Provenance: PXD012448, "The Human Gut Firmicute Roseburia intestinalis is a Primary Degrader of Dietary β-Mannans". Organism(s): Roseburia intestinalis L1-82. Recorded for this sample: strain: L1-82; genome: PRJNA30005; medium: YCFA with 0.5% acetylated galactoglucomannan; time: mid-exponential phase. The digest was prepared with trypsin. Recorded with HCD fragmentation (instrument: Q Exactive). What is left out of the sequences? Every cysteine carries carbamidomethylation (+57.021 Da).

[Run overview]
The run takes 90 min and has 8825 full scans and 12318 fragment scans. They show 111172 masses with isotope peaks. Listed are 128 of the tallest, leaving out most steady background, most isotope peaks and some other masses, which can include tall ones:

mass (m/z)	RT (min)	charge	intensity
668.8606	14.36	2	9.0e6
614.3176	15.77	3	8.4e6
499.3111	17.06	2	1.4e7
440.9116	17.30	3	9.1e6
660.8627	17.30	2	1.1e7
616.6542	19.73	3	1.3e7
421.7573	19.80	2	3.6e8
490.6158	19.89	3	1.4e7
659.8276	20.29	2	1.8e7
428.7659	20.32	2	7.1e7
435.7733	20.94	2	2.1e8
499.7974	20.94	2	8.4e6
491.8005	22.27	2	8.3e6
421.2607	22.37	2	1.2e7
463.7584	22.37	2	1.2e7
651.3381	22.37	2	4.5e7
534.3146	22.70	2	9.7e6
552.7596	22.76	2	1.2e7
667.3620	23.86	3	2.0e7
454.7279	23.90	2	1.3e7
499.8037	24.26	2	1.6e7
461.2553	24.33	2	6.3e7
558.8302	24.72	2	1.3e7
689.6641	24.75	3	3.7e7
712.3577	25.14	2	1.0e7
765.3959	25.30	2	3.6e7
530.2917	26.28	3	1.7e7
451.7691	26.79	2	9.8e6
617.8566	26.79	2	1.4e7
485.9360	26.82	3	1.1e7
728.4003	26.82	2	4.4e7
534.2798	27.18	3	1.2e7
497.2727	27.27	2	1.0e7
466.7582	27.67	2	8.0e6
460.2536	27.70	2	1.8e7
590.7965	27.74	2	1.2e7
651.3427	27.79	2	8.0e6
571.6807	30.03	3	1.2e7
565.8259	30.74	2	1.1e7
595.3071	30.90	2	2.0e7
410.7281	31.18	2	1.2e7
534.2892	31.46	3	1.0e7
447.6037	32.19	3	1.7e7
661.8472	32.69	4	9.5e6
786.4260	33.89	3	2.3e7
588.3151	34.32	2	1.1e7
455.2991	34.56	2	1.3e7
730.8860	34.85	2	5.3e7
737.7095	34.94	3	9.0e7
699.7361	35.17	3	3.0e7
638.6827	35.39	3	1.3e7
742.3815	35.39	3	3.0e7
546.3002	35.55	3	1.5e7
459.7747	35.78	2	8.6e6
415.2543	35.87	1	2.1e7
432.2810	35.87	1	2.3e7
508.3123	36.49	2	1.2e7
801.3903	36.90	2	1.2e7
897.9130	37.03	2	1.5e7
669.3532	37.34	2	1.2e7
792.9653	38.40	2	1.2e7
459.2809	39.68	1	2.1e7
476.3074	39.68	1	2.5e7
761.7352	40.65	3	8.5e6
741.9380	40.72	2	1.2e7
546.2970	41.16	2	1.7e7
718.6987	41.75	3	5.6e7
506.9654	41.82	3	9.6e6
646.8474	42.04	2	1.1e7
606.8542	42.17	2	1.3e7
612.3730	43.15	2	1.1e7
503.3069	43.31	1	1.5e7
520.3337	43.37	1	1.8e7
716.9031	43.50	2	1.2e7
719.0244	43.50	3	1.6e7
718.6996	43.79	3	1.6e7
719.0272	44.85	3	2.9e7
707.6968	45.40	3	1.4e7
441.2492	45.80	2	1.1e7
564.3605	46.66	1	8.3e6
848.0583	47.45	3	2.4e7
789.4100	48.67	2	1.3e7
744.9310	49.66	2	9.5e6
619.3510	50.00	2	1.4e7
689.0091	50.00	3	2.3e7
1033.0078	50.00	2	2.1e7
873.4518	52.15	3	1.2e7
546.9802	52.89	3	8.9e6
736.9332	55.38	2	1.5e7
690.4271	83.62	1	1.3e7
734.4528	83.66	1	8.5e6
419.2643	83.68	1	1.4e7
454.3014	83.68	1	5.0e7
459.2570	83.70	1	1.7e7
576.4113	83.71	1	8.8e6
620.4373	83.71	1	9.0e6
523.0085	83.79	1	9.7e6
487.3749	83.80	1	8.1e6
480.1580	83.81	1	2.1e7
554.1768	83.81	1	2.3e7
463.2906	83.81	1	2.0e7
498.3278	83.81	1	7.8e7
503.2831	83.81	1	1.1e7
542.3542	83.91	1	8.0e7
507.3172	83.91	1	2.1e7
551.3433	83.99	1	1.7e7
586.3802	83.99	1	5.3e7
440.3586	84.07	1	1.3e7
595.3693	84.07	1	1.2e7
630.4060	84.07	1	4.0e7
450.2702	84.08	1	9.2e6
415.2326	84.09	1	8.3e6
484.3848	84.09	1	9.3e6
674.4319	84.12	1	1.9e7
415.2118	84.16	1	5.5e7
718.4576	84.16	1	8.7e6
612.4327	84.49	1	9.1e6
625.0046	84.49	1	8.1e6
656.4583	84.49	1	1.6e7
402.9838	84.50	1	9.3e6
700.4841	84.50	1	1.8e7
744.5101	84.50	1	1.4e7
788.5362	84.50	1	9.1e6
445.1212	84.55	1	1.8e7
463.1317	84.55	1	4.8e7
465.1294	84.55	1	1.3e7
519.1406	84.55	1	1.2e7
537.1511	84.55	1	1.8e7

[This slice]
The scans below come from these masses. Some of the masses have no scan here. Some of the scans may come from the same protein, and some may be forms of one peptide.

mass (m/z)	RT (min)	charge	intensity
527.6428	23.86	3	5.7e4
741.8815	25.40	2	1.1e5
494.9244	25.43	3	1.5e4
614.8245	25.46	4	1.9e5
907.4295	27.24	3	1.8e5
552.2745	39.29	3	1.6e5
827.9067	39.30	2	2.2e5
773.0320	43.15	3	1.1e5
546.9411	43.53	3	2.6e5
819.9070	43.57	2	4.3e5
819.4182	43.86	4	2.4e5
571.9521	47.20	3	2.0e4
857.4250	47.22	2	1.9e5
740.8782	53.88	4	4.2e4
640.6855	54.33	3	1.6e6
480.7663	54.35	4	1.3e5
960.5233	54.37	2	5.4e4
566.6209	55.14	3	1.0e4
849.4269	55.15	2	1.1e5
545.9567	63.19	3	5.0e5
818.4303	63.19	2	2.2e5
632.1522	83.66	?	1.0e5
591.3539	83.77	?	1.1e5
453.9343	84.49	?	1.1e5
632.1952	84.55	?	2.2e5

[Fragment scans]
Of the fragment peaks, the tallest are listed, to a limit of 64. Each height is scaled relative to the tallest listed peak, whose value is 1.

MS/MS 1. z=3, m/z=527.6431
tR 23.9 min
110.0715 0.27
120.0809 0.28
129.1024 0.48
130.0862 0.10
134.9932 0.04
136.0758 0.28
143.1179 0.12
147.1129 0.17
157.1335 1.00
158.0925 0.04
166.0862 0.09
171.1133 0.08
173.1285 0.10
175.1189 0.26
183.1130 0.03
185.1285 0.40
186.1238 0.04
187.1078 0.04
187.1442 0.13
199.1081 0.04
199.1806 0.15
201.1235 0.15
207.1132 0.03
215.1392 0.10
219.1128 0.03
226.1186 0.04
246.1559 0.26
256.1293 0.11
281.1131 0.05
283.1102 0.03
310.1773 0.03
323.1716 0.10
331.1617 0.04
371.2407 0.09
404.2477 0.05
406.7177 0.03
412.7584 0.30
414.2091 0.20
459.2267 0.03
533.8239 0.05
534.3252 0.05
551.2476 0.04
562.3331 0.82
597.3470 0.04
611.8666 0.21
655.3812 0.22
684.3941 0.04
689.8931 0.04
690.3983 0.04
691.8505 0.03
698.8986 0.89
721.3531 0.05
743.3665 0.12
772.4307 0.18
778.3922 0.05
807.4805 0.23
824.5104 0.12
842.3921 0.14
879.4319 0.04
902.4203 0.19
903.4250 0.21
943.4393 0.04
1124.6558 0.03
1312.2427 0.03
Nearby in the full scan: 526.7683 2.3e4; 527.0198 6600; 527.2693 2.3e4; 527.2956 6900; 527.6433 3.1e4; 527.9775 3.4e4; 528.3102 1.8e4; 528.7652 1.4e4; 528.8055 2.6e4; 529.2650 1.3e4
Proposed sequence: AISSVGLEPISRPVR (confidence 99%)
Protein: Peptidase T (pepT, C7G962)
What each peak is: 157.1335 -> a2, 698.8986 -> y13++, 562.3331 -> y10++, 185.1285 -> b2, 412.7584 -> y7++, 175.1189 -> y1, 807.4805 -> y7-NH3, 655.3812 -> y12++, 611.8666 -> y11++, 201.1235 -> IS internal, 824.5104 -> y7, 143.1179 -> GL-CO internal, 173.1285 -> IS-CO internal, 371.2407 -> y3, 171.1133 -> GL internal, 534.3252 -> y9++ isotope, 404.2477 -> y7-NH3++, 533.8239 -> y9++, 690.3983 -> y13-H2O++ isotope, 331.1617 -> SSVG internal, 187.1078 -> SV internal, 158.0925 -> y1-NH3, 689.8931 -> y13-H2O++, 597.3470 -> y5-NH3, 186.1238 -> y3++, 183.1130 -> IS-H2O internal

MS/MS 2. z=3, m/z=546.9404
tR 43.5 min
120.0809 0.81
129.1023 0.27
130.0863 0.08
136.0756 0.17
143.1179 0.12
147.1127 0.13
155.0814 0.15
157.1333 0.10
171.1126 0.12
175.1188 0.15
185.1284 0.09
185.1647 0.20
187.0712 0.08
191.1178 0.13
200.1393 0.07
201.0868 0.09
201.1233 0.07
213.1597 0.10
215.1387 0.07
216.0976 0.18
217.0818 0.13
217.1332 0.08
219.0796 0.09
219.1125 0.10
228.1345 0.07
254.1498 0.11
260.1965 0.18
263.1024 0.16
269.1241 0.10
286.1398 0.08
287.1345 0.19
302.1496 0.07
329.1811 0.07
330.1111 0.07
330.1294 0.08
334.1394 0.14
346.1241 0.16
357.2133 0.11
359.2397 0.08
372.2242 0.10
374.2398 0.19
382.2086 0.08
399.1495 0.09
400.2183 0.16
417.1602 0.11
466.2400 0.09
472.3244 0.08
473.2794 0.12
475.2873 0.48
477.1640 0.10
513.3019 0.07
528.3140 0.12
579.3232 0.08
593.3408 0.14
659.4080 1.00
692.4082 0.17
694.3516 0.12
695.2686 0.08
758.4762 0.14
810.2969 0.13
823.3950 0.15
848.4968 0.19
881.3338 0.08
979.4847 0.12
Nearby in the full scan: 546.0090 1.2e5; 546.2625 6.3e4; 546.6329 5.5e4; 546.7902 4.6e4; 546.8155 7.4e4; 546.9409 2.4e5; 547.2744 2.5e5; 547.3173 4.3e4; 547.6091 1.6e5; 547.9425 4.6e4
Proposed sequence: MSEEAFDAVIATNLK (confidence 99%)
Protein: 3-oxoacyl-[acyl-carrier-protein] reductase (fabG, C7G5L0)
What each peak is: 659.4080 -> y6, 120.0809 -> immonium F, 475.2873 -> y4, 129.1023 -> y1-H2O, 185.1647 -> VI-CO internal, 374.2398 -> y3, 287.1345 -> ATN internal, 216.0976 -> TN internal, 260.1965 -> y2, 263.1024 -> FD internal, 400.2183 -> IATN internal, 346.1241 -> SEE internal, 334.1394 -> AFD internal, 758.4762 -> y7, 191.1178 -> AF-CO internal, 810.2969 -> b7, 217.0818 -> SE internal, 147.1127 -> y1, 171.1126 -> AV internal, 143.1179 -> AV-CO internal, 528.3140 -> y5-H2O, 417.1602 -> SEEA internal, 357.2133 -> y3-NH3, 219.1125 -> AF internal, 269.1241 -> ATN-H2O internal, 213.1597 -> VI internal, 157.1333 -> IA-CO internal, 477.1640 -> b4, 201.0868 -> EA internal, 219.0796 -> b2, 185.1284 -> IA internal, 130.0863 -> y1-NH3, 187.0712 -> DA internal, 330.1294 -> EEA internal, 695.2686 -> b6, 286.1398 -> DAV internal, 881.3338 -> b8, 200.1393 -> NL-CO internal, 330.1111 -> b3-H2O, 329.1811 -> TNL internal, 228.1345 -> NL internal

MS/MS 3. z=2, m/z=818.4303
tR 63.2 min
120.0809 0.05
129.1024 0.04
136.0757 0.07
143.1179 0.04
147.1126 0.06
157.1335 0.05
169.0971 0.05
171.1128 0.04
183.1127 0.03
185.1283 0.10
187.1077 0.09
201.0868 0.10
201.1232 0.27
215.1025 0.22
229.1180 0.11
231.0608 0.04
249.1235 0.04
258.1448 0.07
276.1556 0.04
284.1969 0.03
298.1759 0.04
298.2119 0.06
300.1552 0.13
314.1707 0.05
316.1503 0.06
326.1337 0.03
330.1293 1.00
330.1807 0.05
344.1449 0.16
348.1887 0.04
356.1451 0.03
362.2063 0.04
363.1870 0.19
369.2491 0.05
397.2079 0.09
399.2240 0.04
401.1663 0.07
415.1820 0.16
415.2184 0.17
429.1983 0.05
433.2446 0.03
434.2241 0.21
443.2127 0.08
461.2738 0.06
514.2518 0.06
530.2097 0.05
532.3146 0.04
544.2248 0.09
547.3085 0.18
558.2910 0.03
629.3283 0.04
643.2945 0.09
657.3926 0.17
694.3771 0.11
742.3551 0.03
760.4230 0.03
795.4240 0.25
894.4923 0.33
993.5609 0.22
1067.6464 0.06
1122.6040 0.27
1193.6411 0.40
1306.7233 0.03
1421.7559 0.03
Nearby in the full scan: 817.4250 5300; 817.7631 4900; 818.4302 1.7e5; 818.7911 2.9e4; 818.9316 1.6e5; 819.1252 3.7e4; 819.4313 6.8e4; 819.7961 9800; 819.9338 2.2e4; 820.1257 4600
Proposed sequence: VDDIAEVVTFLASEK (confidence 99%)
Protein: 3-oxoacyl-[acyl-carrier-protein] reductase (fabG, C7G5L0)
What each peak is: 330.1293 -> b3, 1193.6411 -> y11, 894.4923 -> y8, 201.1232 -> VT internal, 1122.6040 -> y10, 795.4240 -> y7, 993.5609 -> y9, 215.1025 -> b2, 434.2241 -> y4, 363.1870 -> y3, 547.3085 -> y5, 415.2184 -> a4, 415.1820 -> DDIA internal, 344.1449 -> DDI internal, 300.1552 -> DIA internal, 694.3771 -> y6, 229.1180 -> DI internal, 185.1283 -> IA internal, 201.0868 -> AE internal, 643.2945 -> b6, 187.1077 -> a2, 443.2127 -> b4, 258.1448 -> y2-H2O, 147.1126 -> y1, 461.2738 -> VTFL internal, 514.2518 -> b5, 120.0809 -> immonium F, 314.1707 -> IAE internal, 429.1983 -> DIAE internal, 157.1335 -> IA-CO internal, 330.1807 -> VTF-H2O internal, 348.1887 -> VTF internal, 276.1556 -> y2, 399.2240 -> AEVV internal, 231.0608 -> DD internal, 249.1235 -> TF internal, 129.1024 -> y1-H2O, 362.2063 -> TFL internal, 433.2446 -> TFLA internal, 1306.7233 -> y12, 1421.7559 -> y13, 183.1127 -> VT-H2O internal, 742.3551 -> b7

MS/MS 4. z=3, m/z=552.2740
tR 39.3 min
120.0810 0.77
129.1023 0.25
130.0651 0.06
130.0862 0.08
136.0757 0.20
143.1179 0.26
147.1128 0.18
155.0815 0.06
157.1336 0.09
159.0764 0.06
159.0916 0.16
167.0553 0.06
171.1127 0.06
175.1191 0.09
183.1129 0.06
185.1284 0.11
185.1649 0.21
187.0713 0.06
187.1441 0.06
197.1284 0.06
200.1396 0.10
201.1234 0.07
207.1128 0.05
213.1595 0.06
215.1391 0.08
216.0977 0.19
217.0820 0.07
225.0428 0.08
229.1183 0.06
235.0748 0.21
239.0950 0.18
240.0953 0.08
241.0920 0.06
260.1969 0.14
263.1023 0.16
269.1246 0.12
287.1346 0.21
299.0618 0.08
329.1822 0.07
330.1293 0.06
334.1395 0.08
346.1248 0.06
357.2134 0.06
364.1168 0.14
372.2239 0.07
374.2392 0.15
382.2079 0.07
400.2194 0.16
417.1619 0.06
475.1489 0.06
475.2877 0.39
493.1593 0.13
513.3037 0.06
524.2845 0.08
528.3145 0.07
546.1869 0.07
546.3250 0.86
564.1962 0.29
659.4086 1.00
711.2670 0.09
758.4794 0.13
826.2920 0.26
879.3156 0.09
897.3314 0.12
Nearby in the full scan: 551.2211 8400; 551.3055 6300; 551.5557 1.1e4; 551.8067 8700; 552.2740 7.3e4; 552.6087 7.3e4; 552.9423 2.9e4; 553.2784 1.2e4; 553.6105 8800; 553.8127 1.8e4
Relative to scan 2, this peptide measures about 16.00 Da heavier. Shared peaks include that scan's y1, y2, y3, y4, y6 and y7. Moved by the same mass: that scan's b2 to 235.0748, b4 to 493.1593, b6 to 711.2670, b7 to 826.2920, b8 to 897.3314.
Proposed sequence: M(+15.99)SEEAFDAVIATNLK (confidence 99%)
Protein: 3-oxoacyl-[acyl-carrier-protein] reductase (fabG, C7G5L0)
What each peak is: 659.4086 -> y6, 546.3250 -> y5, 120.0810 -> immonium F, 475.2877 -> y4, 564.1962 -> b5, 826.2920 -> b7, 143.1179 -> AV-CO internal, 129.1023 -> y1-H2O, 235.0748 -> b2, 287.1346 -> ATN internal, 185.1649 -> VI-CO internal, 216.0977 -> TN internal, 147.1128 -> y1, 263.1023 -> FD internal, 400.2194 -> IATN internal, 374.2392 -> y3, 364.1168 -> b3, 260.1969 -> y2, 493.1593 -> b4, 758.4794 -> y7, 269.1246 -> ATN-H2O internal, 897.3314 -> b8, 185.1284 -> IA internal, 157.1336 -> IA-CO internal, 711.2670 -> b6, 879.3156 -> b8-H2O, 334.1395 -> AFD internal, 130.0862 -> y1-NH3, 528.3145 -> y5-H2O, 217.0820 -> SE internal, 546.1869 -> b5-H2O, 329.1822 -> TNL internal, 213.1595 -> VI internal, 330.1293 -> EEA internal, 187.0713 -> DA internal, 357.2134 -> y3-NH3, 159.0764 -> DA-CO internal, 346.1248 -> SEE internal, 417.1619 -> SEEA internal, 475.1489 -> b4-H2O, 171.1127 -> AV internal

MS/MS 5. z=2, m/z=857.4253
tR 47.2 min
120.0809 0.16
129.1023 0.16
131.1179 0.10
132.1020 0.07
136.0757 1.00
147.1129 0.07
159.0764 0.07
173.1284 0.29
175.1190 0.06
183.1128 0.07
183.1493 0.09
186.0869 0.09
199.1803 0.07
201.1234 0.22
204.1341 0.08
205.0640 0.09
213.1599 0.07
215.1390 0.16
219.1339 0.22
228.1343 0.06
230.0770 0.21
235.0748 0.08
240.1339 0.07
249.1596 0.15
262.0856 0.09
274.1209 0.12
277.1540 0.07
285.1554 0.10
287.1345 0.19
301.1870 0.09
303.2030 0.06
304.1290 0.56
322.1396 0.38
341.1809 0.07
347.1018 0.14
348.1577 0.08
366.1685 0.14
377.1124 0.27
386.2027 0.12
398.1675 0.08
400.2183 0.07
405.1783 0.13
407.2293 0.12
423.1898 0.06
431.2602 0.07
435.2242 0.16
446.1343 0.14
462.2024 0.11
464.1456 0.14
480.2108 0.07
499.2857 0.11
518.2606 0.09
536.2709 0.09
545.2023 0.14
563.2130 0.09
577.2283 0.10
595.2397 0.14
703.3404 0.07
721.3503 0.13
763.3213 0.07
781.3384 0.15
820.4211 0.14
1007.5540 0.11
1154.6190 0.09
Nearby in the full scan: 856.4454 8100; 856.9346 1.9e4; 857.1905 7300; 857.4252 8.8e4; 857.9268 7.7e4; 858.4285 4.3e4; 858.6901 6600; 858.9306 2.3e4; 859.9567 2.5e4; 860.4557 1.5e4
Proposed sequence: ASYITGQVISVDGGM(+15.99)SI (confidence 99%)
Protein: 3-oxoacyl-[acyl-carrier-protein] reductase (fabG, C7G5L0)
What each peak is: 136.0757 -> immonium Y, 304.1290 -> b3-H2O, 322.1396 -> b3, 377.1124 -> DGGM(+15.99) internal, 201.1234 -> y2-H2O, 219.1339 -> y2, 230.0770 -> DGG internal, 287.1345 -> TGQ internal, 435.2242 -> b4, 215.1390 -> IT internal, 781.3384 -> y8, 249.1596 -> YI-CO internal, 820.4211 -> b8, 595.2397 -> y6, 366.1685 -> y3, 721.3503 -> b7, 405.1783 -> y4-H2O, 386.2027 -> TGQV internal, 407.2293 -> a4, 462.2024 -> y5-H2O, 285.1554 -> GQV internal, 577.2283 -> y6-H2O, 262.0856 -> GGM(+15.99) internal, 186.0869 -> GQ internal, 518.2606 -> b5-H2O, 536.2709 -> b5, 205.0640 -> GM(+15.99) internal, 348.1577 -> y3-H2O, 235.0748 -> M(+15.99)S internal, 480.2108 -> y5, 703.3404 -> b7-H2O, 763.3213 -> y8-H2O, 277.1540 -> YI internal, 213.1599 -> VI internal, 400.2183 -> ITGQ internal, 159.0764 -> b2, 132.1020 -> y1, 228.1343 -> QV internal, 423.1898 -> y4

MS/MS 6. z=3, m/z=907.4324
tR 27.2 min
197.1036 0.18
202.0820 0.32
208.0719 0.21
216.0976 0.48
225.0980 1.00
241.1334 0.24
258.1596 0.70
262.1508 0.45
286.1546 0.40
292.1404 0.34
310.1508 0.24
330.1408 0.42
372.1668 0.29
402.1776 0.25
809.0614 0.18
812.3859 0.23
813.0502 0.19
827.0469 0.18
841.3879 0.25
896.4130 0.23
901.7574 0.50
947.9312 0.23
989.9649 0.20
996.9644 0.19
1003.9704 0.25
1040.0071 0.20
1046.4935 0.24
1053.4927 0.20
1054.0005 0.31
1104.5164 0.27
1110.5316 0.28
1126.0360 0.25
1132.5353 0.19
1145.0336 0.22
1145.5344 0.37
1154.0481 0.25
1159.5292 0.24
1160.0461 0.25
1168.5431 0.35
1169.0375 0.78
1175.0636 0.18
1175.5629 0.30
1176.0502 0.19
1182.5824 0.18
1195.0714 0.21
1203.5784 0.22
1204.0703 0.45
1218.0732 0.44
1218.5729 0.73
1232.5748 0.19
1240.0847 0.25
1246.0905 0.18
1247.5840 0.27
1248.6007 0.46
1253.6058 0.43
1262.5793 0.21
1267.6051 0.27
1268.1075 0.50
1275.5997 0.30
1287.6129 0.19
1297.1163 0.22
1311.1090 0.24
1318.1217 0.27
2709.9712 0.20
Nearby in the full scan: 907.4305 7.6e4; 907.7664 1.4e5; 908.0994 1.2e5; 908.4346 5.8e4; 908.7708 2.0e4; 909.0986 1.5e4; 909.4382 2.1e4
Proposed sequence: not identified

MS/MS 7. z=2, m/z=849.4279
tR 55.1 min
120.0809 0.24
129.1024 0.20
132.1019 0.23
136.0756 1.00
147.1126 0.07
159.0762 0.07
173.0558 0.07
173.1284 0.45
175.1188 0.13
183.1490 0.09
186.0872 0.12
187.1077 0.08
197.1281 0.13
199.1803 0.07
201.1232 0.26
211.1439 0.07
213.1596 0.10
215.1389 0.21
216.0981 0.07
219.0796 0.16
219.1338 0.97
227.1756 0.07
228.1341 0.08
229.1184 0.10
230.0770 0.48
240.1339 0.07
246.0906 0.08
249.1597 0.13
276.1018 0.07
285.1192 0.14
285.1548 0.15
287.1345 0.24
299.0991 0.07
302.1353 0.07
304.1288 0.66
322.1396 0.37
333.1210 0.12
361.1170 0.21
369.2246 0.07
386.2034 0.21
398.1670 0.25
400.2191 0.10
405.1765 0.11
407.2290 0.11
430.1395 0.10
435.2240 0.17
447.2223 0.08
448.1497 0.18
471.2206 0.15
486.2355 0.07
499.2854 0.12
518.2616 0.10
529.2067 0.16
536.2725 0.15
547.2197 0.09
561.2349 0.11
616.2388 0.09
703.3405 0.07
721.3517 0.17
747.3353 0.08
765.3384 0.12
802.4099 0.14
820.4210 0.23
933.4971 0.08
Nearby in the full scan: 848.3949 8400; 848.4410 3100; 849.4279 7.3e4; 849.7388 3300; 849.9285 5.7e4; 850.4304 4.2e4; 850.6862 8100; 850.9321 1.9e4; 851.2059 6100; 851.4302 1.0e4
Relative to scan 5, the neutral mass is about 15.99 Da lighter. Recurring here: scan 5's b2, b3, b4, b5, b7, b8, y1 and y2. Moved by the same mass: that scan's y8 to 765.3384.
Proposed sequence: ASYITGQVISVDGGMSI (confidence 99%)
Protein: 3-oxoacyl-[acyl-carrier-protein] reductase (fabG, C7G5L0)
What each peak is: 136.0756 -> immonium Y, 219.1338 -> y2, 304.1288 -> b3-H2O, 230.0770 -> DGG internal, 322.1396 -> b3, 201.1232 -> y2-H2O, 287.1345 -> TGQ internal, 132.1019 -> y1, 820.4210 -> b8, 361.1170 -> DGGM internal, 386.2034 -> TGQV internal, 215.1389 -> IT internal, 721.3517 -> b7, 435.2240 -> b4, 219.0796 -> MS internal, 285.1548 -> GQV internal, 536.2725 -> b5, 802.4099 -> b8-H2O, 197.1281 -> IT-H2O internal, 186.0872 -> GQ internal, 765.3384 -> y8, 333.1210 -> GGMS internal, 561.2349 -> y6-H2O, 407.2290 -> a4, 213.1596 -> VI internal, 518.2616 -> b5-H2O, 400.2191 -> ITGQ internal, 747.3353 -> y8-H2O, 228.1341 -> QV internal, 933.4971 -> b9, 187.1077 -> SV internal, 246.0906 -> GGM internal, 173.0558 -> DG internal, 703.3405 -> b7-H2O, 302.1353 -> SVD internal, 159.0762 -> b2, 276.1018 -> GMS internal

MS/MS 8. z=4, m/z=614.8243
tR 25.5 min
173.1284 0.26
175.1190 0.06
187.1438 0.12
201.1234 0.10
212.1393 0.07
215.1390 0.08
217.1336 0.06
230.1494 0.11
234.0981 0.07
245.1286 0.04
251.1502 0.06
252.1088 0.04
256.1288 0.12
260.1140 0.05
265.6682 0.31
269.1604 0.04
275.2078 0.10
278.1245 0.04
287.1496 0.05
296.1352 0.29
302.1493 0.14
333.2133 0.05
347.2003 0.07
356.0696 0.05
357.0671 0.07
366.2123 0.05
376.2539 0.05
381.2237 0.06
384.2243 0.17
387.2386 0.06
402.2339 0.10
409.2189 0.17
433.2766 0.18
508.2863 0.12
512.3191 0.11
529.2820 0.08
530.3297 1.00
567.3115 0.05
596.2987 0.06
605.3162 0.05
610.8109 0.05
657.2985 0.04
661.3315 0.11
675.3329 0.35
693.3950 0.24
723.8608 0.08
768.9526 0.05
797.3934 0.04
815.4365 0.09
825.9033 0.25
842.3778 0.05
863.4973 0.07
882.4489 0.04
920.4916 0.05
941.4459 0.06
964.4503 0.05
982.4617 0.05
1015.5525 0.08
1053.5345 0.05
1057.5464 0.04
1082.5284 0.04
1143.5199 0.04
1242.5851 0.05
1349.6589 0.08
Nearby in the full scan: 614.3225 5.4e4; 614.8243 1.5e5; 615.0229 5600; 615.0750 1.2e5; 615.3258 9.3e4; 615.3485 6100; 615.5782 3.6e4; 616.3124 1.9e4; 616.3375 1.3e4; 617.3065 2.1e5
Proposed sequence: GTHLVNAGGIHYEPFGIYPGTKK (confidence 99%)
Protein: Methionine-binding lipoprotein MetQ (metQ, C7G9Q7)
What each peak is: 530.3297 -> y5, 675.3329 -> b13++, 265.6682 -> y5++, 296.1352 -> b3, 825.9033 -> b16++, 693.3950 -> y6, 433.2766 -> y4, 409.2189 -> b4, 384.2243 -> PGTK internal, 302.1493 -> PFG internal, 508.2863 -> b5, 256.1288 -> PGT internal, 230.1494 -> TK internal, 512.3191 -> y5-H2O, 275.2078 -> y2, 1349.6589 -> b13, 529.2820 -> b11++, 723.8608 -> b14++, 347.2003 -> y6++, 212.1393 -> TK-H2O internal, 863.4973 -> y8, 381.2237 -> a4, 251.1502 -> HL internal, 217.1336 -> PF-CO internal, 920.4916 -> b10, 376.2539 -> y3, 610.8109 -> b12++, 1057.5464 -> b11, 278.1245 -> b3-H2O, 1082.5284 -> b21-H2O++, 797.3934 -> b15++, 245.1286 -> PF internal, 882.4489 -> b17++

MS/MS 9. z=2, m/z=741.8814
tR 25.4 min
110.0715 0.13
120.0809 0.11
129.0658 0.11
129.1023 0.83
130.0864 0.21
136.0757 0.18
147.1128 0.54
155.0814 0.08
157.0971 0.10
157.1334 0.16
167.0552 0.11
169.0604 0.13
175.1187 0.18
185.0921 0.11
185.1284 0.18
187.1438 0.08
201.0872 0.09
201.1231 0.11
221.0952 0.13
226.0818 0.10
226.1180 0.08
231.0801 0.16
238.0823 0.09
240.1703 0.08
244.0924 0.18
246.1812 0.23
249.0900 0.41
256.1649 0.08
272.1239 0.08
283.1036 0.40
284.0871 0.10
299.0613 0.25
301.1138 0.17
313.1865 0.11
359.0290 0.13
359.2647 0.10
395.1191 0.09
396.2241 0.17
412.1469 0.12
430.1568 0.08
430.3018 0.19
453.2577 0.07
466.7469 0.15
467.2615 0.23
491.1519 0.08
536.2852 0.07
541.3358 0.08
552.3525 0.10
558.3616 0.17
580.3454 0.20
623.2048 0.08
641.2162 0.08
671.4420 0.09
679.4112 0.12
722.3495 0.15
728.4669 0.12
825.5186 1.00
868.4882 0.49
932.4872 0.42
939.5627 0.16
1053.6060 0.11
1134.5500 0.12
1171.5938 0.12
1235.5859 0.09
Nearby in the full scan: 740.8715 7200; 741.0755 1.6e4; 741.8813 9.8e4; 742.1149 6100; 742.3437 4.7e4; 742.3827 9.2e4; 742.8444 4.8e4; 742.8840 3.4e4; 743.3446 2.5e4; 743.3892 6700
Proposed sequence: EGNENNPGIQALVK (confidence 99%)
Protein: Methionine-binding lipoprotein MetQ (metQ, C7G9Q7)
What each peak is: 825.5186 -> y8, 129.1023 -> y1-H2O, 147.1128 -> y1, 283.1036 -> b3-H2O, 467.2615 -> PGIQA internal, 246.1812 -> y2, 130.0864 -> y1-NH3, 580.3454 -> PGIQAL internal, 430.3018 -> y4, 301.1138 -> b3, 396.2241 -> PGIQ internal, 558.3616 -> y5, 939.5627 -> y9, 169.0604 -> b2-H2O, 412.1469 -> b4-H2O, 728.4669 -> y7, 1053.6060 -> y10, 313.1865 -> IQA internal, 359.2647 -> y3, 284.0871 -> b3-NH3, 671.4420 -> y6, 430.1568 -> b4, 541.3358 -> y5-NH3, 641.2162 -> b6-NH3
Probable second peptide in the scan: M(+15.99)TTSDPIADM(+15.99)LTR, 2+, precursor 742.34. Ions: 175.1187 -> y1, 249.0900 -> b2, 536.2852 -> y4, 722.3495 -> y6, 932.4872 -> y8, 1134.5500 -> y10, 1235.5859 -> y11

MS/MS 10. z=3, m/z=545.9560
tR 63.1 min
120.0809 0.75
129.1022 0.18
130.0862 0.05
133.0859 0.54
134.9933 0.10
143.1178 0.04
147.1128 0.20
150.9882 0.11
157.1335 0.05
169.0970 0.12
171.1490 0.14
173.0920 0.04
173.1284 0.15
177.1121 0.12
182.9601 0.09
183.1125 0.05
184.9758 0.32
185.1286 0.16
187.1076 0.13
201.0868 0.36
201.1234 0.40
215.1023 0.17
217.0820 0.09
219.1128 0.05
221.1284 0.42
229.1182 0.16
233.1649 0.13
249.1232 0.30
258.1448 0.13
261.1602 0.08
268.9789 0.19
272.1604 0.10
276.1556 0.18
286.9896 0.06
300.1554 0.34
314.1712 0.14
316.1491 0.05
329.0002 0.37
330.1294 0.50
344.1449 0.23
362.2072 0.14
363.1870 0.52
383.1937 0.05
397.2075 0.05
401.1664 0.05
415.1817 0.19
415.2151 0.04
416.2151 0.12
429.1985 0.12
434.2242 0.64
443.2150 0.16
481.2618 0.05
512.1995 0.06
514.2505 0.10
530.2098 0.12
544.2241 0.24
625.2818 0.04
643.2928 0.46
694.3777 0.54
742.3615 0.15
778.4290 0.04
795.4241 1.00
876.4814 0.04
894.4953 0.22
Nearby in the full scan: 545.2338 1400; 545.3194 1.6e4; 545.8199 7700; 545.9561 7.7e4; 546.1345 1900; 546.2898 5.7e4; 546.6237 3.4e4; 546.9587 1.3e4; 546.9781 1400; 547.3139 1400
The same neutral mass as scan 3, at another charge and at about the same time. Shared peaks include that scan's b7, y1, y2, y3, y4, y6, y7 and y8.
Proposed sequence: VDDIAEVVTFLASEK (confidence 99%)
Protein: 3-oxoacyl-[acyl-carrier-protein] reductase (fabG, C7G5L0)
What each peak is: 795.4241 -> y7, 120.0809 -> immonium F, 434.2242 -> y4, 694.3777 -> y6, 363.1870 -> y3, 330.1294 -> b3, 643.2928 -> b6, 221.1284 -> TF-CO internal, 201.1234 -> VT internal, 201.0868 -> AE internal, 300.1554 -> DIA internal, 249.1232 -> TF internal, 344.1449 -> DDI internal, 894.4953 -> y8, 147.1128 -> y1, 415.1817 -> DDIA internal, 129.1022 -> y1-H2O, 276.1556 -> y2, 215.1023 -> b2, 229.1182 -> DI internal, 443.2150 -> b4, 185.1286 -> IA internal, 742.3615 -> b7, 173.1284 -> VT-CO internal, 362.2072 -> TFL internal, 314.1712 -> IAE internal, 233.1649 -> FL-CO internal, 187.1076 -> a2, 258.1448 -> y2-H2O, 429.1985 -> DIAE internal, 416.2151 -> y4-H2O, 514.2505 -> b5, 272.1604 -> LAS internal, 217.0820 -> SE internal, 261.1602 -> FL internal, 130.0862 -> y1-NH3, 183.1125 -> VT-H2O internal, 157.1335 -> IA-CO internal, 173.0920 -> y3-H2O++, 415.2151 -> a4, 625.2818 -> b6-H2O, 876.4814 -> y8-H2O

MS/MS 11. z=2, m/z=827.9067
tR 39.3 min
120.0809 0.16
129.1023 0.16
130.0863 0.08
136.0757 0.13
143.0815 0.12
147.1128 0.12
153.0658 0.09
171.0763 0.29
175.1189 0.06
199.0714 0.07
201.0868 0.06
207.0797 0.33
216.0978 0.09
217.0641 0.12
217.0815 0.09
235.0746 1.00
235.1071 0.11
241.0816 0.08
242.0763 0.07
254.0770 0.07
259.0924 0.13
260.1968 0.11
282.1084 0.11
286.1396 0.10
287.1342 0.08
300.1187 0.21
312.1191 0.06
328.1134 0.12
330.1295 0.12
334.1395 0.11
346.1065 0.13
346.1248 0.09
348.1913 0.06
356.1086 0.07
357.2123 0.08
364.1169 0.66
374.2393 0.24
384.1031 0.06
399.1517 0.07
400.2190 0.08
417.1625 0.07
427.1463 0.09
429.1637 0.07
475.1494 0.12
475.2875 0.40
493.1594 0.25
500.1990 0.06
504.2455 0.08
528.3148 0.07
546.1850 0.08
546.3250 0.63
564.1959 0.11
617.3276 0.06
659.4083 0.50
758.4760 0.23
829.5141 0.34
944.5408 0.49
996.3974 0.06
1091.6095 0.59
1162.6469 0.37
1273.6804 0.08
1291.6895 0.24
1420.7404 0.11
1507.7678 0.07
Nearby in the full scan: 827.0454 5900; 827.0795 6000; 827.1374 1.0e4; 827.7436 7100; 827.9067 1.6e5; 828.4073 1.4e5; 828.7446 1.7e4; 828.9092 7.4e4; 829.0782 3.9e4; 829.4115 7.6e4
Same neutral mass as scan 4, in a different charge state and at about the same time. The peaks in common include that scan's b5, y1, y2, y3, y4, y5, y6 and y7.
Proposed sequence: M(+15.99)SEEAFDAVIATNLK (confidence 99%)
Protein: 3-oxoacyl-[acyl-carrier-protein] reductase (fabG, C7G5L0)
What each peak is: 235.0746 -> b2, 364.1169 -> b3, 546.3250 -> y5, 1091.6095 -> y10, 659.4083 -> y6, 944.5408 -> y9, 475.2875 -> y4, 1162.6469 -> y11, 829.5141 -> y8, 207.0797 -> a2, 171.0763 -> b2-CH4SO, 493.1594 -> b4, 374.2393 -> y3, 1291.6895 -> y12, 758.4760 -> y7, 300.1187 -> b3-CH4SO, 129.1023 -> y1-H2O, 120.0809 -> immonium F, 346.1065 -> b3-H2O, 259.0924 -> EE internal, 217.0641 -> b2-H2O, 330.1295 -> EEA internal, 328.1134 -> SEE-H2O internal, 147.1128 -> y1, 475.1494 -> b4-H2O, 334.1395 -> AFD internal, 564.1959 -> b5, 1420.7404 -> y13, 260.1968 -> y2, 286.1396 -> DAV internal, 216.0978 -> TN internal, 217.0815 -> SE internal, 346.1248 -> SEE internal, 357.2123 -> y3-NH3, 1273.6804 -> y12-H2O, 241.0816 -> EE-H2O internal, 400.2190 -> IATN internal, 546.1850 -> b5-H2O, 130.0863 -> y1-NH3, 287.1342 -> ATN internal, 199.0714 -> SE-H2O internal, 1507.7678 -> y14, 429.1637 -> b4-CH4SO, 417.1625 -> SEEA internal, 528.3148 -> y5-H2O, 201.0868 -> EA internal, 500.1990 -> b5-CH4SO, 312.1191 -> EEA-H2O internal, 996.3974 -> b9

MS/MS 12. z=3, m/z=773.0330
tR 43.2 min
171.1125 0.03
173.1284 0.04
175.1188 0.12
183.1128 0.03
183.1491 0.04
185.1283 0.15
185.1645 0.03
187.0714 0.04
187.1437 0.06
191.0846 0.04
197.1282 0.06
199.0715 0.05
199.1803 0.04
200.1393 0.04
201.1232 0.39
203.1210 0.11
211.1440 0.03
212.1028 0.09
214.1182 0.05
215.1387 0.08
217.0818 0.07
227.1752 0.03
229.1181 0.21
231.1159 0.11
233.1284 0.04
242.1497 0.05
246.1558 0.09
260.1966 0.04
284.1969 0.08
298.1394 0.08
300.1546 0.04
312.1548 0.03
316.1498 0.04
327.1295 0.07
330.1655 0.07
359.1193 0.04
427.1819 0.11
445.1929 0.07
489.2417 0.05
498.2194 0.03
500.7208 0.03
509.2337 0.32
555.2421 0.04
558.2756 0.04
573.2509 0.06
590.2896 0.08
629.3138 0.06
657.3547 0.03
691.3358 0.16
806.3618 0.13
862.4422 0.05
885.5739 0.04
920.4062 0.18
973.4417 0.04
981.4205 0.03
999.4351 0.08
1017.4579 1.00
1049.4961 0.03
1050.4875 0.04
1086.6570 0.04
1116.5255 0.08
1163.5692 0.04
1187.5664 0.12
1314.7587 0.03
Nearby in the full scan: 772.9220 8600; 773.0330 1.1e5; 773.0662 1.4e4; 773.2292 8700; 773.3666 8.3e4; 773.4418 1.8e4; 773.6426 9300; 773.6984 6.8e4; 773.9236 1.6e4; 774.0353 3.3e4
Proposed sequence: DLSELADGDTIAVPNDTTNEAR (confidence 99%)
Protein: Methionine-binding lipoprotein MetQ (metQ, C7G9Q7)
What each peak is: 1017.4579 -> y9, 201.1232 -> a2, 509.2337 -> y9++, 229.1181 -> b2, 920.4062 -> y8, 691.3358 -> y6, 185.1283 -> LA internal, 806.3618 -> y7, 1187.5664 -> y11, 175.1188 -> y1, 427.1819 -> b4-H2O, 212.1028 -> PN internal, 246.1558 -> y2, 999.4351 -> b10-H2O, 284.1969 -> IAV internal, 1116.5255 -> y10, 298.1394 -> b3-H2O, 215.1387 -> TI internal, 590.2896 -> y5, 445.1929 -> b4, 217.0818 -> SE internal, 327.1295 -> PND internal, 330.1655 -> LSE internal, 197.1282 -> VP internal, 629.3138 -> b6, 187.1437 -> TI-CO internal, 199.0715 -> SE-H2O internal, 489.2417 -> y4, 558.2756 -> b5, 316.1498 -> b3, 359.1193 -> ADGD internal, 300.1546 -> LAD internal, 187.0714 -> AD internal, 500.7208 -> y9-NH3++, 312.1548 -> LSE-H2O internal, 171.1125 -> AV internal

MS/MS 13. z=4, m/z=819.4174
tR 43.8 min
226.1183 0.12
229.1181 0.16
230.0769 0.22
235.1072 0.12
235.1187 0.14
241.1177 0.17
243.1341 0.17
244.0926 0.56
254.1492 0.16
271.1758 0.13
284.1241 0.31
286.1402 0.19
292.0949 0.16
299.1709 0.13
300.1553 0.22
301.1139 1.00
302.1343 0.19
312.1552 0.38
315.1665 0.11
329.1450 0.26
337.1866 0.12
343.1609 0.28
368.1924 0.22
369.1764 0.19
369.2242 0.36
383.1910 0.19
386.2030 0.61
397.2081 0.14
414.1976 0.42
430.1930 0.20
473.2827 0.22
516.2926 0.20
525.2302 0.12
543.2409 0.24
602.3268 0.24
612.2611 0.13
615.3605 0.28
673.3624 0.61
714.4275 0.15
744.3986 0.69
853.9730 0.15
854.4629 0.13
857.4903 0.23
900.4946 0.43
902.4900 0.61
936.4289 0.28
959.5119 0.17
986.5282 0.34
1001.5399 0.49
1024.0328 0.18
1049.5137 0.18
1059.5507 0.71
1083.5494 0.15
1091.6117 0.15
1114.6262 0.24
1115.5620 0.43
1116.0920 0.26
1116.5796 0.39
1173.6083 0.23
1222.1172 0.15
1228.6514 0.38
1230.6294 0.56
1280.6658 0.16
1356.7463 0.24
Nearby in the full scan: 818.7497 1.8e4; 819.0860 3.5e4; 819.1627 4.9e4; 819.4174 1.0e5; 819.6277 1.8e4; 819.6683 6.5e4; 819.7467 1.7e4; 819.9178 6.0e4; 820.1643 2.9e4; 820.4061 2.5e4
Proposed sequence: DGAGLEATVNDIAENPHNVKIEELAAEQVAR via the M+1 peak (confidence 98%)
Protein: Methionine-binding lipoprotein MetQ (metQ, C7G9Q7)
What each peak is: 301.1139 -> b4, 1059.5507 -> y19++, 744.3986 -> y7, 386.2030 -> a5, 673.3624 -> y6, 902.4900 -> y16++, 244.0926 -> b3, 1230.6294 -> y22++, 1115.5620 -> y10, 414.1976 -> b5, 1228.6514 -> y11, 986.5282 -> y9, 284.1241 -> EAT-H2O internal, 343.1609 -> NDI internal, 329.1450 -> VND internal, 1116.0920 -> y20++, 1356.7463 -> y12, 543.2409 -> b6, 602.3268 -> y5, 857.4903 -> y8, 1173.6083 -> y21++, 300.1553 -> GLE internal, 473.2827 -> y4, 230.0769 -> ND internal, 430.1930 -> TVND internal, 302.1343 -> EAT internal, 1024.0328 -> y18++, 243.1341 -> LE internal, 959.5119 -> y17++, 229.1181 -> DI internal, 1222.1172 -> y22-NH3++, 235.1187 -> PH internal, 299.1709 -> QVA internal, 525.2302 -> b6-H2O, 337.1866 -> y6++, 315.1665 -> TVN internal

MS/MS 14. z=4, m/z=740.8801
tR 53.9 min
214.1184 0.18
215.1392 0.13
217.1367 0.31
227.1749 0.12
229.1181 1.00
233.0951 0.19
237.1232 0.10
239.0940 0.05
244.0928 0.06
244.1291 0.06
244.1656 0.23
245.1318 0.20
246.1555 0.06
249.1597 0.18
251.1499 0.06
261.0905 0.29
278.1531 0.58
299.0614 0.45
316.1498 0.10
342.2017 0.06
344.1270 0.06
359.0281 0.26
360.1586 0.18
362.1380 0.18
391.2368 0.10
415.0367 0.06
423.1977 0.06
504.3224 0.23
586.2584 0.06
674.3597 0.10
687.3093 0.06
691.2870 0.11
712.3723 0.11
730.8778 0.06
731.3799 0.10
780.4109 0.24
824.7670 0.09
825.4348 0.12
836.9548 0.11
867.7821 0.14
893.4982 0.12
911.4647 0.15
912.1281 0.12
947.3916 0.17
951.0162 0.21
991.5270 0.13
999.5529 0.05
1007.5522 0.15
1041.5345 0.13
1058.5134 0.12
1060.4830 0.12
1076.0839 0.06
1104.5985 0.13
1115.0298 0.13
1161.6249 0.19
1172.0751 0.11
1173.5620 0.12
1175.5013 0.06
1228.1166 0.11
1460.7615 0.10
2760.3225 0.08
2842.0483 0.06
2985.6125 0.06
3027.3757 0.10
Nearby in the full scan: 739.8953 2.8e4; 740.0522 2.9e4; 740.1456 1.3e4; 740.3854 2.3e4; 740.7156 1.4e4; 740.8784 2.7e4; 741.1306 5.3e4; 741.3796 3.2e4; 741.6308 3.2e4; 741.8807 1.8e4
Proposed sequence: DIMETYGHLDILVNNAGITRDDLLMK (confidence 99%)
Protein: 3-oxoacyl-[acyl-carrier-protein] reductase (fabG, C7G5L0)
What each peak is: 229.1181 -> b2, 278.1531 -> y2, 217.1367 -> IM-CO internal, 261.0905 -> ME internal, 780.4109 -> y14++, 504.3224 -> y4, 951.0162 -> y17++, 245.1318 -> IM internal, 1161.6249 -> y10, 233.0951 -> ME-CO internal, 360.1586 -> b3, 214.1184 -> VN internal, 362.1380 -> MET internal, 947.3916 -> b8, 1007.5522 -> y18++, 911.4647 -> y24+++, 867.7821 -> y23+++, 1104.5985 -> y9, 215.1392 -> IT internal, 991.5270 -> y8, 1060.4830 -> b9, 227.1749 -> IL internal, 893.4982 -> y16++, 836.9548 -> y15++, 1460.7615 -> y13, 391.2368 -> y3, 824.7670 -> y22+++, 1076.0839 -> y19++, 342.2017 -> LDI internal, 1175.5013 -> b10, 423.1977 -> GHLD internal, 344.1270 -> MET-H2O internal, 251.1499 -> HL internal, 730.8778 -> y13++

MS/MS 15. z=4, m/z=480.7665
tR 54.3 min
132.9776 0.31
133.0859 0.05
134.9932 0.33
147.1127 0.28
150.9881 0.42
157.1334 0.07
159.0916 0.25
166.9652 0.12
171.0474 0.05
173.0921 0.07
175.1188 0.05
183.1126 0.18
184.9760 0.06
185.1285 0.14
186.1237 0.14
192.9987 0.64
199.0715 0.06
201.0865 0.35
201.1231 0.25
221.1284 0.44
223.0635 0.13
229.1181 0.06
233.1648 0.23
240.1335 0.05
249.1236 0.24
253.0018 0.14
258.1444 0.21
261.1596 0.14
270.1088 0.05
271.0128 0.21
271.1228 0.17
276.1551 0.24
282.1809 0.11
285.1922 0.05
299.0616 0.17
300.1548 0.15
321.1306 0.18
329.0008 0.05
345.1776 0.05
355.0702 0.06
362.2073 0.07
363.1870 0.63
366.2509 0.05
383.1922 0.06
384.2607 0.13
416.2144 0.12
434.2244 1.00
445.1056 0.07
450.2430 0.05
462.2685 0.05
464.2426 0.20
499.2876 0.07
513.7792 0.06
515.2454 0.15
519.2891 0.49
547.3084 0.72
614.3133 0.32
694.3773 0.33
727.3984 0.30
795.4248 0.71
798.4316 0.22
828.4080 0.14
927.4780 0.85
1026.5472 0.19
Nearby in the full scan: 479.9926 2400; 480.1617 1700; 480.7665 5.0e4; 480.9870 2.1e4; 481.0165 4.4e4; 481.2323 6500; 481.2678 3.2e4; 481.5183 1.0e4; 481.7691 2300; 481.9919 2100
Relative to scan 10, the neutral mass is about 284.19 Da heavier. Shared peaks include scan 10's y1, y2, y3, y4, y6 and y7. Moved by the same mass: that scan's b2 to 499.2876 (b5 here), b3 to 614.3133 (b6 here), b4 to 727.3984 (b7 here), b5 to 798.4316 (b8 here), b6 to 927.4780 (b9 here).
Proposed sequence: VGKVDDIAEVVTFLASEK (confidence 99%)
Protein: 3-oxoacyl-[acyl-carrier-protein] reductase (fabG, C7G5L0)
What each peak is: 434.2244 -> y4, 927.4780 -> b9, 547.3084 -> y5, 795.4248 -> y7, 363.1870 -> y3, 221.1284 -> TF-CO internal, 201.0865 -> AE internal, 694.3773 -> y6, 614.3133 -> b6, 727.3984 -> b7, 147.1127 -> y1, 201.1231 -> VT internal, 249.1236 -> TF internal, 276.1551 -> y2, 233.1648 -> FL-CO internal, 798.4316 -> b8, 258.1444 -> y2-H2O, 464.2426 -> b9++, 1026.5472 -> b10, 183.1126 -> VT-H2O internal, 300.1548 -> DIA internal, 261.1596 -> FL internal, 186.1237 -> GK internal, 185.1285 -> IA internal, 384.2607 -> b4, 416.2144 -> y4-H2O, 157.1334 -> IA-CO internal, 362.2073 -> TFL internal, 173.0921 -> y3-H2O++, 499.2876 -> b5, 229.1181 -> DI internal, 513.7792 -> b10++, 285.1922 -> b3, 366.2509 -> b4-H2O, 345.1776 -> y3-H2O

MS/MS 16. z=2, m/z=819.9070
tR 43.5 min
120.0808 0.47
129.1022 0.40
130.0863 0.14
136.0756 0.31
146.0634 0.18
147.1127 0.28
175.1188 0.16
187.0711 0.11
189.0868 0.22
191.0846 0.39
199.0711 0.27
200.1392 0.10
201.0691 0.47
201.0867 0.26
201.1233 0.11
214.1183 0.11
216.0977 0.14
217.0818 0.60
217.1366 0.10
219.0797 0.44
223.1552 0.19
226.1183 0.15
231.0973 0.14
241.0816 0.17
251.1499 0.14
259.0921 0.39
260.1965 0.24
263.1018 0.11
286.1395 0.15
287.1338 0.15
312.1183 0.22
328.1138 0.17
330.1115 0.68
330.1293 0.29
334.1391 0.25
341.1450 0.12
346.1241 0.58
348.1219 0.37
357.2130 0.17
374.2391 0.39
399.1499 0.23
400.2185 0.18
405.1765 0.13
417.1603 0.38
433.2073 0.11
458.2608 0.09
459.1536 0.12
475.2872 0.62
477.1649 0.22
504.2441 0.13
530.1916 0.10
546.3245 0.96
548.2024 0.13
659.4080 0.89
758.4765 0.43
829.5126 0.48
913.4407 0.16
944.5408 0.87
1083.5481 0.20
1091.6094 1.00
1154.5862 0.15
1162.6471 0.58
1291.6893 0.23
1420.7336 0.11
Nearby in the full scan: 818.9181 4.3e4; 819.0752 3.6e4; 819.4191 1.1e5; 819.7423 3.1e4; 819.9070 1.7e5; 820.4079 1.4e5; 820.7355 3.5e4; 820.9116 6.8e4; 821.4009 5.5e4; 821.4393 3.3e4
Same neutral mass as scan 2, at another charge and at about the same time. Shared peaks include that scan's b2, b4, y1, y2, y3, y4, y6 and y7.
Proposed sequence: MSEEAFDAVIATNLK (confidence 99%)
Protein: 3-oxoacyl-[acyl-carrier-protein] reductase (fabG, C7G5L0)
What each peak is: 1091.6094 -> y10, 546.3245 -> y5, 659.4080 -> y6, 944.5408 -> y9, 330.1115 -> b3-H2O, 475.2872 -> y4, 217.0818 -> SE internal, 346.1241 -> SEE internal, 1162.6471 -> y11, 829.5126 -> y8, 201.0691 -> b2-H2O, 120.0808 -> immonium F, 219.0797 -> b2, 758.4765 -> y7, 129.1022 -> y1-H2O, 259.0921 -> EE internal, 374.2391 -> y3, 191.0846 -> a2, 417.1603 -> SEEA internal, 348.1219 -> b3, 330.1293 -> EEA internal, 147.1127 -> y1, 199.0711 -> SE-H2O internal, 201.0867 -> EA internal, 334.1391 -> AFD internal, 260.1965 -> y2, 1291.6893 -> y12, 312.1183 -> EEA-H2O internal, 189.0868 -> SE-CO internal, 477.1649 -> b4, 400.2185 -> IATN internal, 241.0816 -> EE-H2O internal, 357.2130 -> y3-NH3, 328.1138 -> SEE-H2O internal, 286.1395 -> DAV internal, 287.1338 -> ATN internal, 231.0973 -> EE-CO internal, 130.0863 -> y1-NH3, 216.0977 -> TN internal, 548.2024 -> b5, 405.1765 -> AFDA internal, 459.1536 -> b4-H2O, 187.0711 -> DA internal, 263.1018 -> FD internal, 1420.7336 -> y13, 433.2073 -> FDAV internal, 530.1916 -> b5-H2O, 458.2608 -> y4-NH3

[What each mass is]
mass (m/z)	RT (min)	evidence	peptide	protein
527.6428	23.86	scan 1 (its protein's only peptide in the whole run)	AISSVGLEPISRPVR	pepT (rests on one peptide)
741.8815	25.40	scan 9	EGNENNPGIQALVK	metQ
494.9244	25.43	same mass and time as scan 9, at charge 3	EGNENNPGIQALVK	metQ
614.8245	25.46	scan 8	GTHLVNAGGIHYEPFGIYPGTKK	metQ
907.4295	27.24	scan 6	unlabelled	-
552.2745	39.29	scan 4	M(+15.99)SEEAFDAVIATNLK	fabG
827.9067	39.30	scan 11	M(+15.99)SEEAFDAVIATNLK	fabG
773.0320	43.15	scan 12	DLSELADGDTIAVPNDTTNEAR	metQ
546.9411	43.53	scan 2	MSEEAFDAVIATNLK	fabG
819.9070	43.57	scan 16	MSEEAFDAVIATNLK	fabG
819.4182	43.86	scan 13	DGAGLEATVNDIAENPHNVKIEELAAEQVAR via the M+1 peak	metQ
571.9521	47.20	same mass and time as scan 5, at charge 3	ASYITGQVISVDGGM(+15.99)SI	fabG
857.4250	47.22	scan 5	ASYITGQVISVDGGM(+15.99)SI	fabG
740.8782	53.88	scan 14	DIMETYGHLDILVNNAGITRDDLLMK	fabG
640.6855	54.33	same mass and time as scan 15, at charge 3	VGKVDDIAEVVTFLASEK	fabG
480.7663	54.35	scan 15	VGKVDDIAEVVTFLASEK	fabG
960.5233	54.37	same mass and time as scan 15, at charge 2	VGKVDDIAEVVTFLASEK	fabG
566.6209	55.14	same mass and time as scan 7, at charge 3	ASYITGQVISVDGGMSI	fabG
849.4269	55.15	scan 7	ASYITGQVISVDGGMSI	fabG
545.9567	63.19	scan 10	VDDIAEVVTFLASEK	fabG
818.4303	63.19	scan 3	VDDIAEVVTFLASEK	fabG
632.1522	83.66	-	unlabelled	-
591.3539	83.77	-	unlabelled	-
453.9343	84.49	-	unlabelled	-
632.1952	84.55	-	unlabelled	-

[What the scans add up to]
- Scans 2, 3, 4, 5, 7, 10, 11, 14, 15 and 16: 5 peptides of 3-oxoacyl-[acyl-carrier-protein] reductase (fabG, C7G5L0). These scans cover residues 75-115 and 212-246 of its 246 residues.
- Scans 8, 9, 12 and 13: 4 peptides of Methionine-binding lipoprotein MetQ (metQ, C7G9Q7). These scans cover residues 137-181, 196-226 and 274-287 of its 311 residues.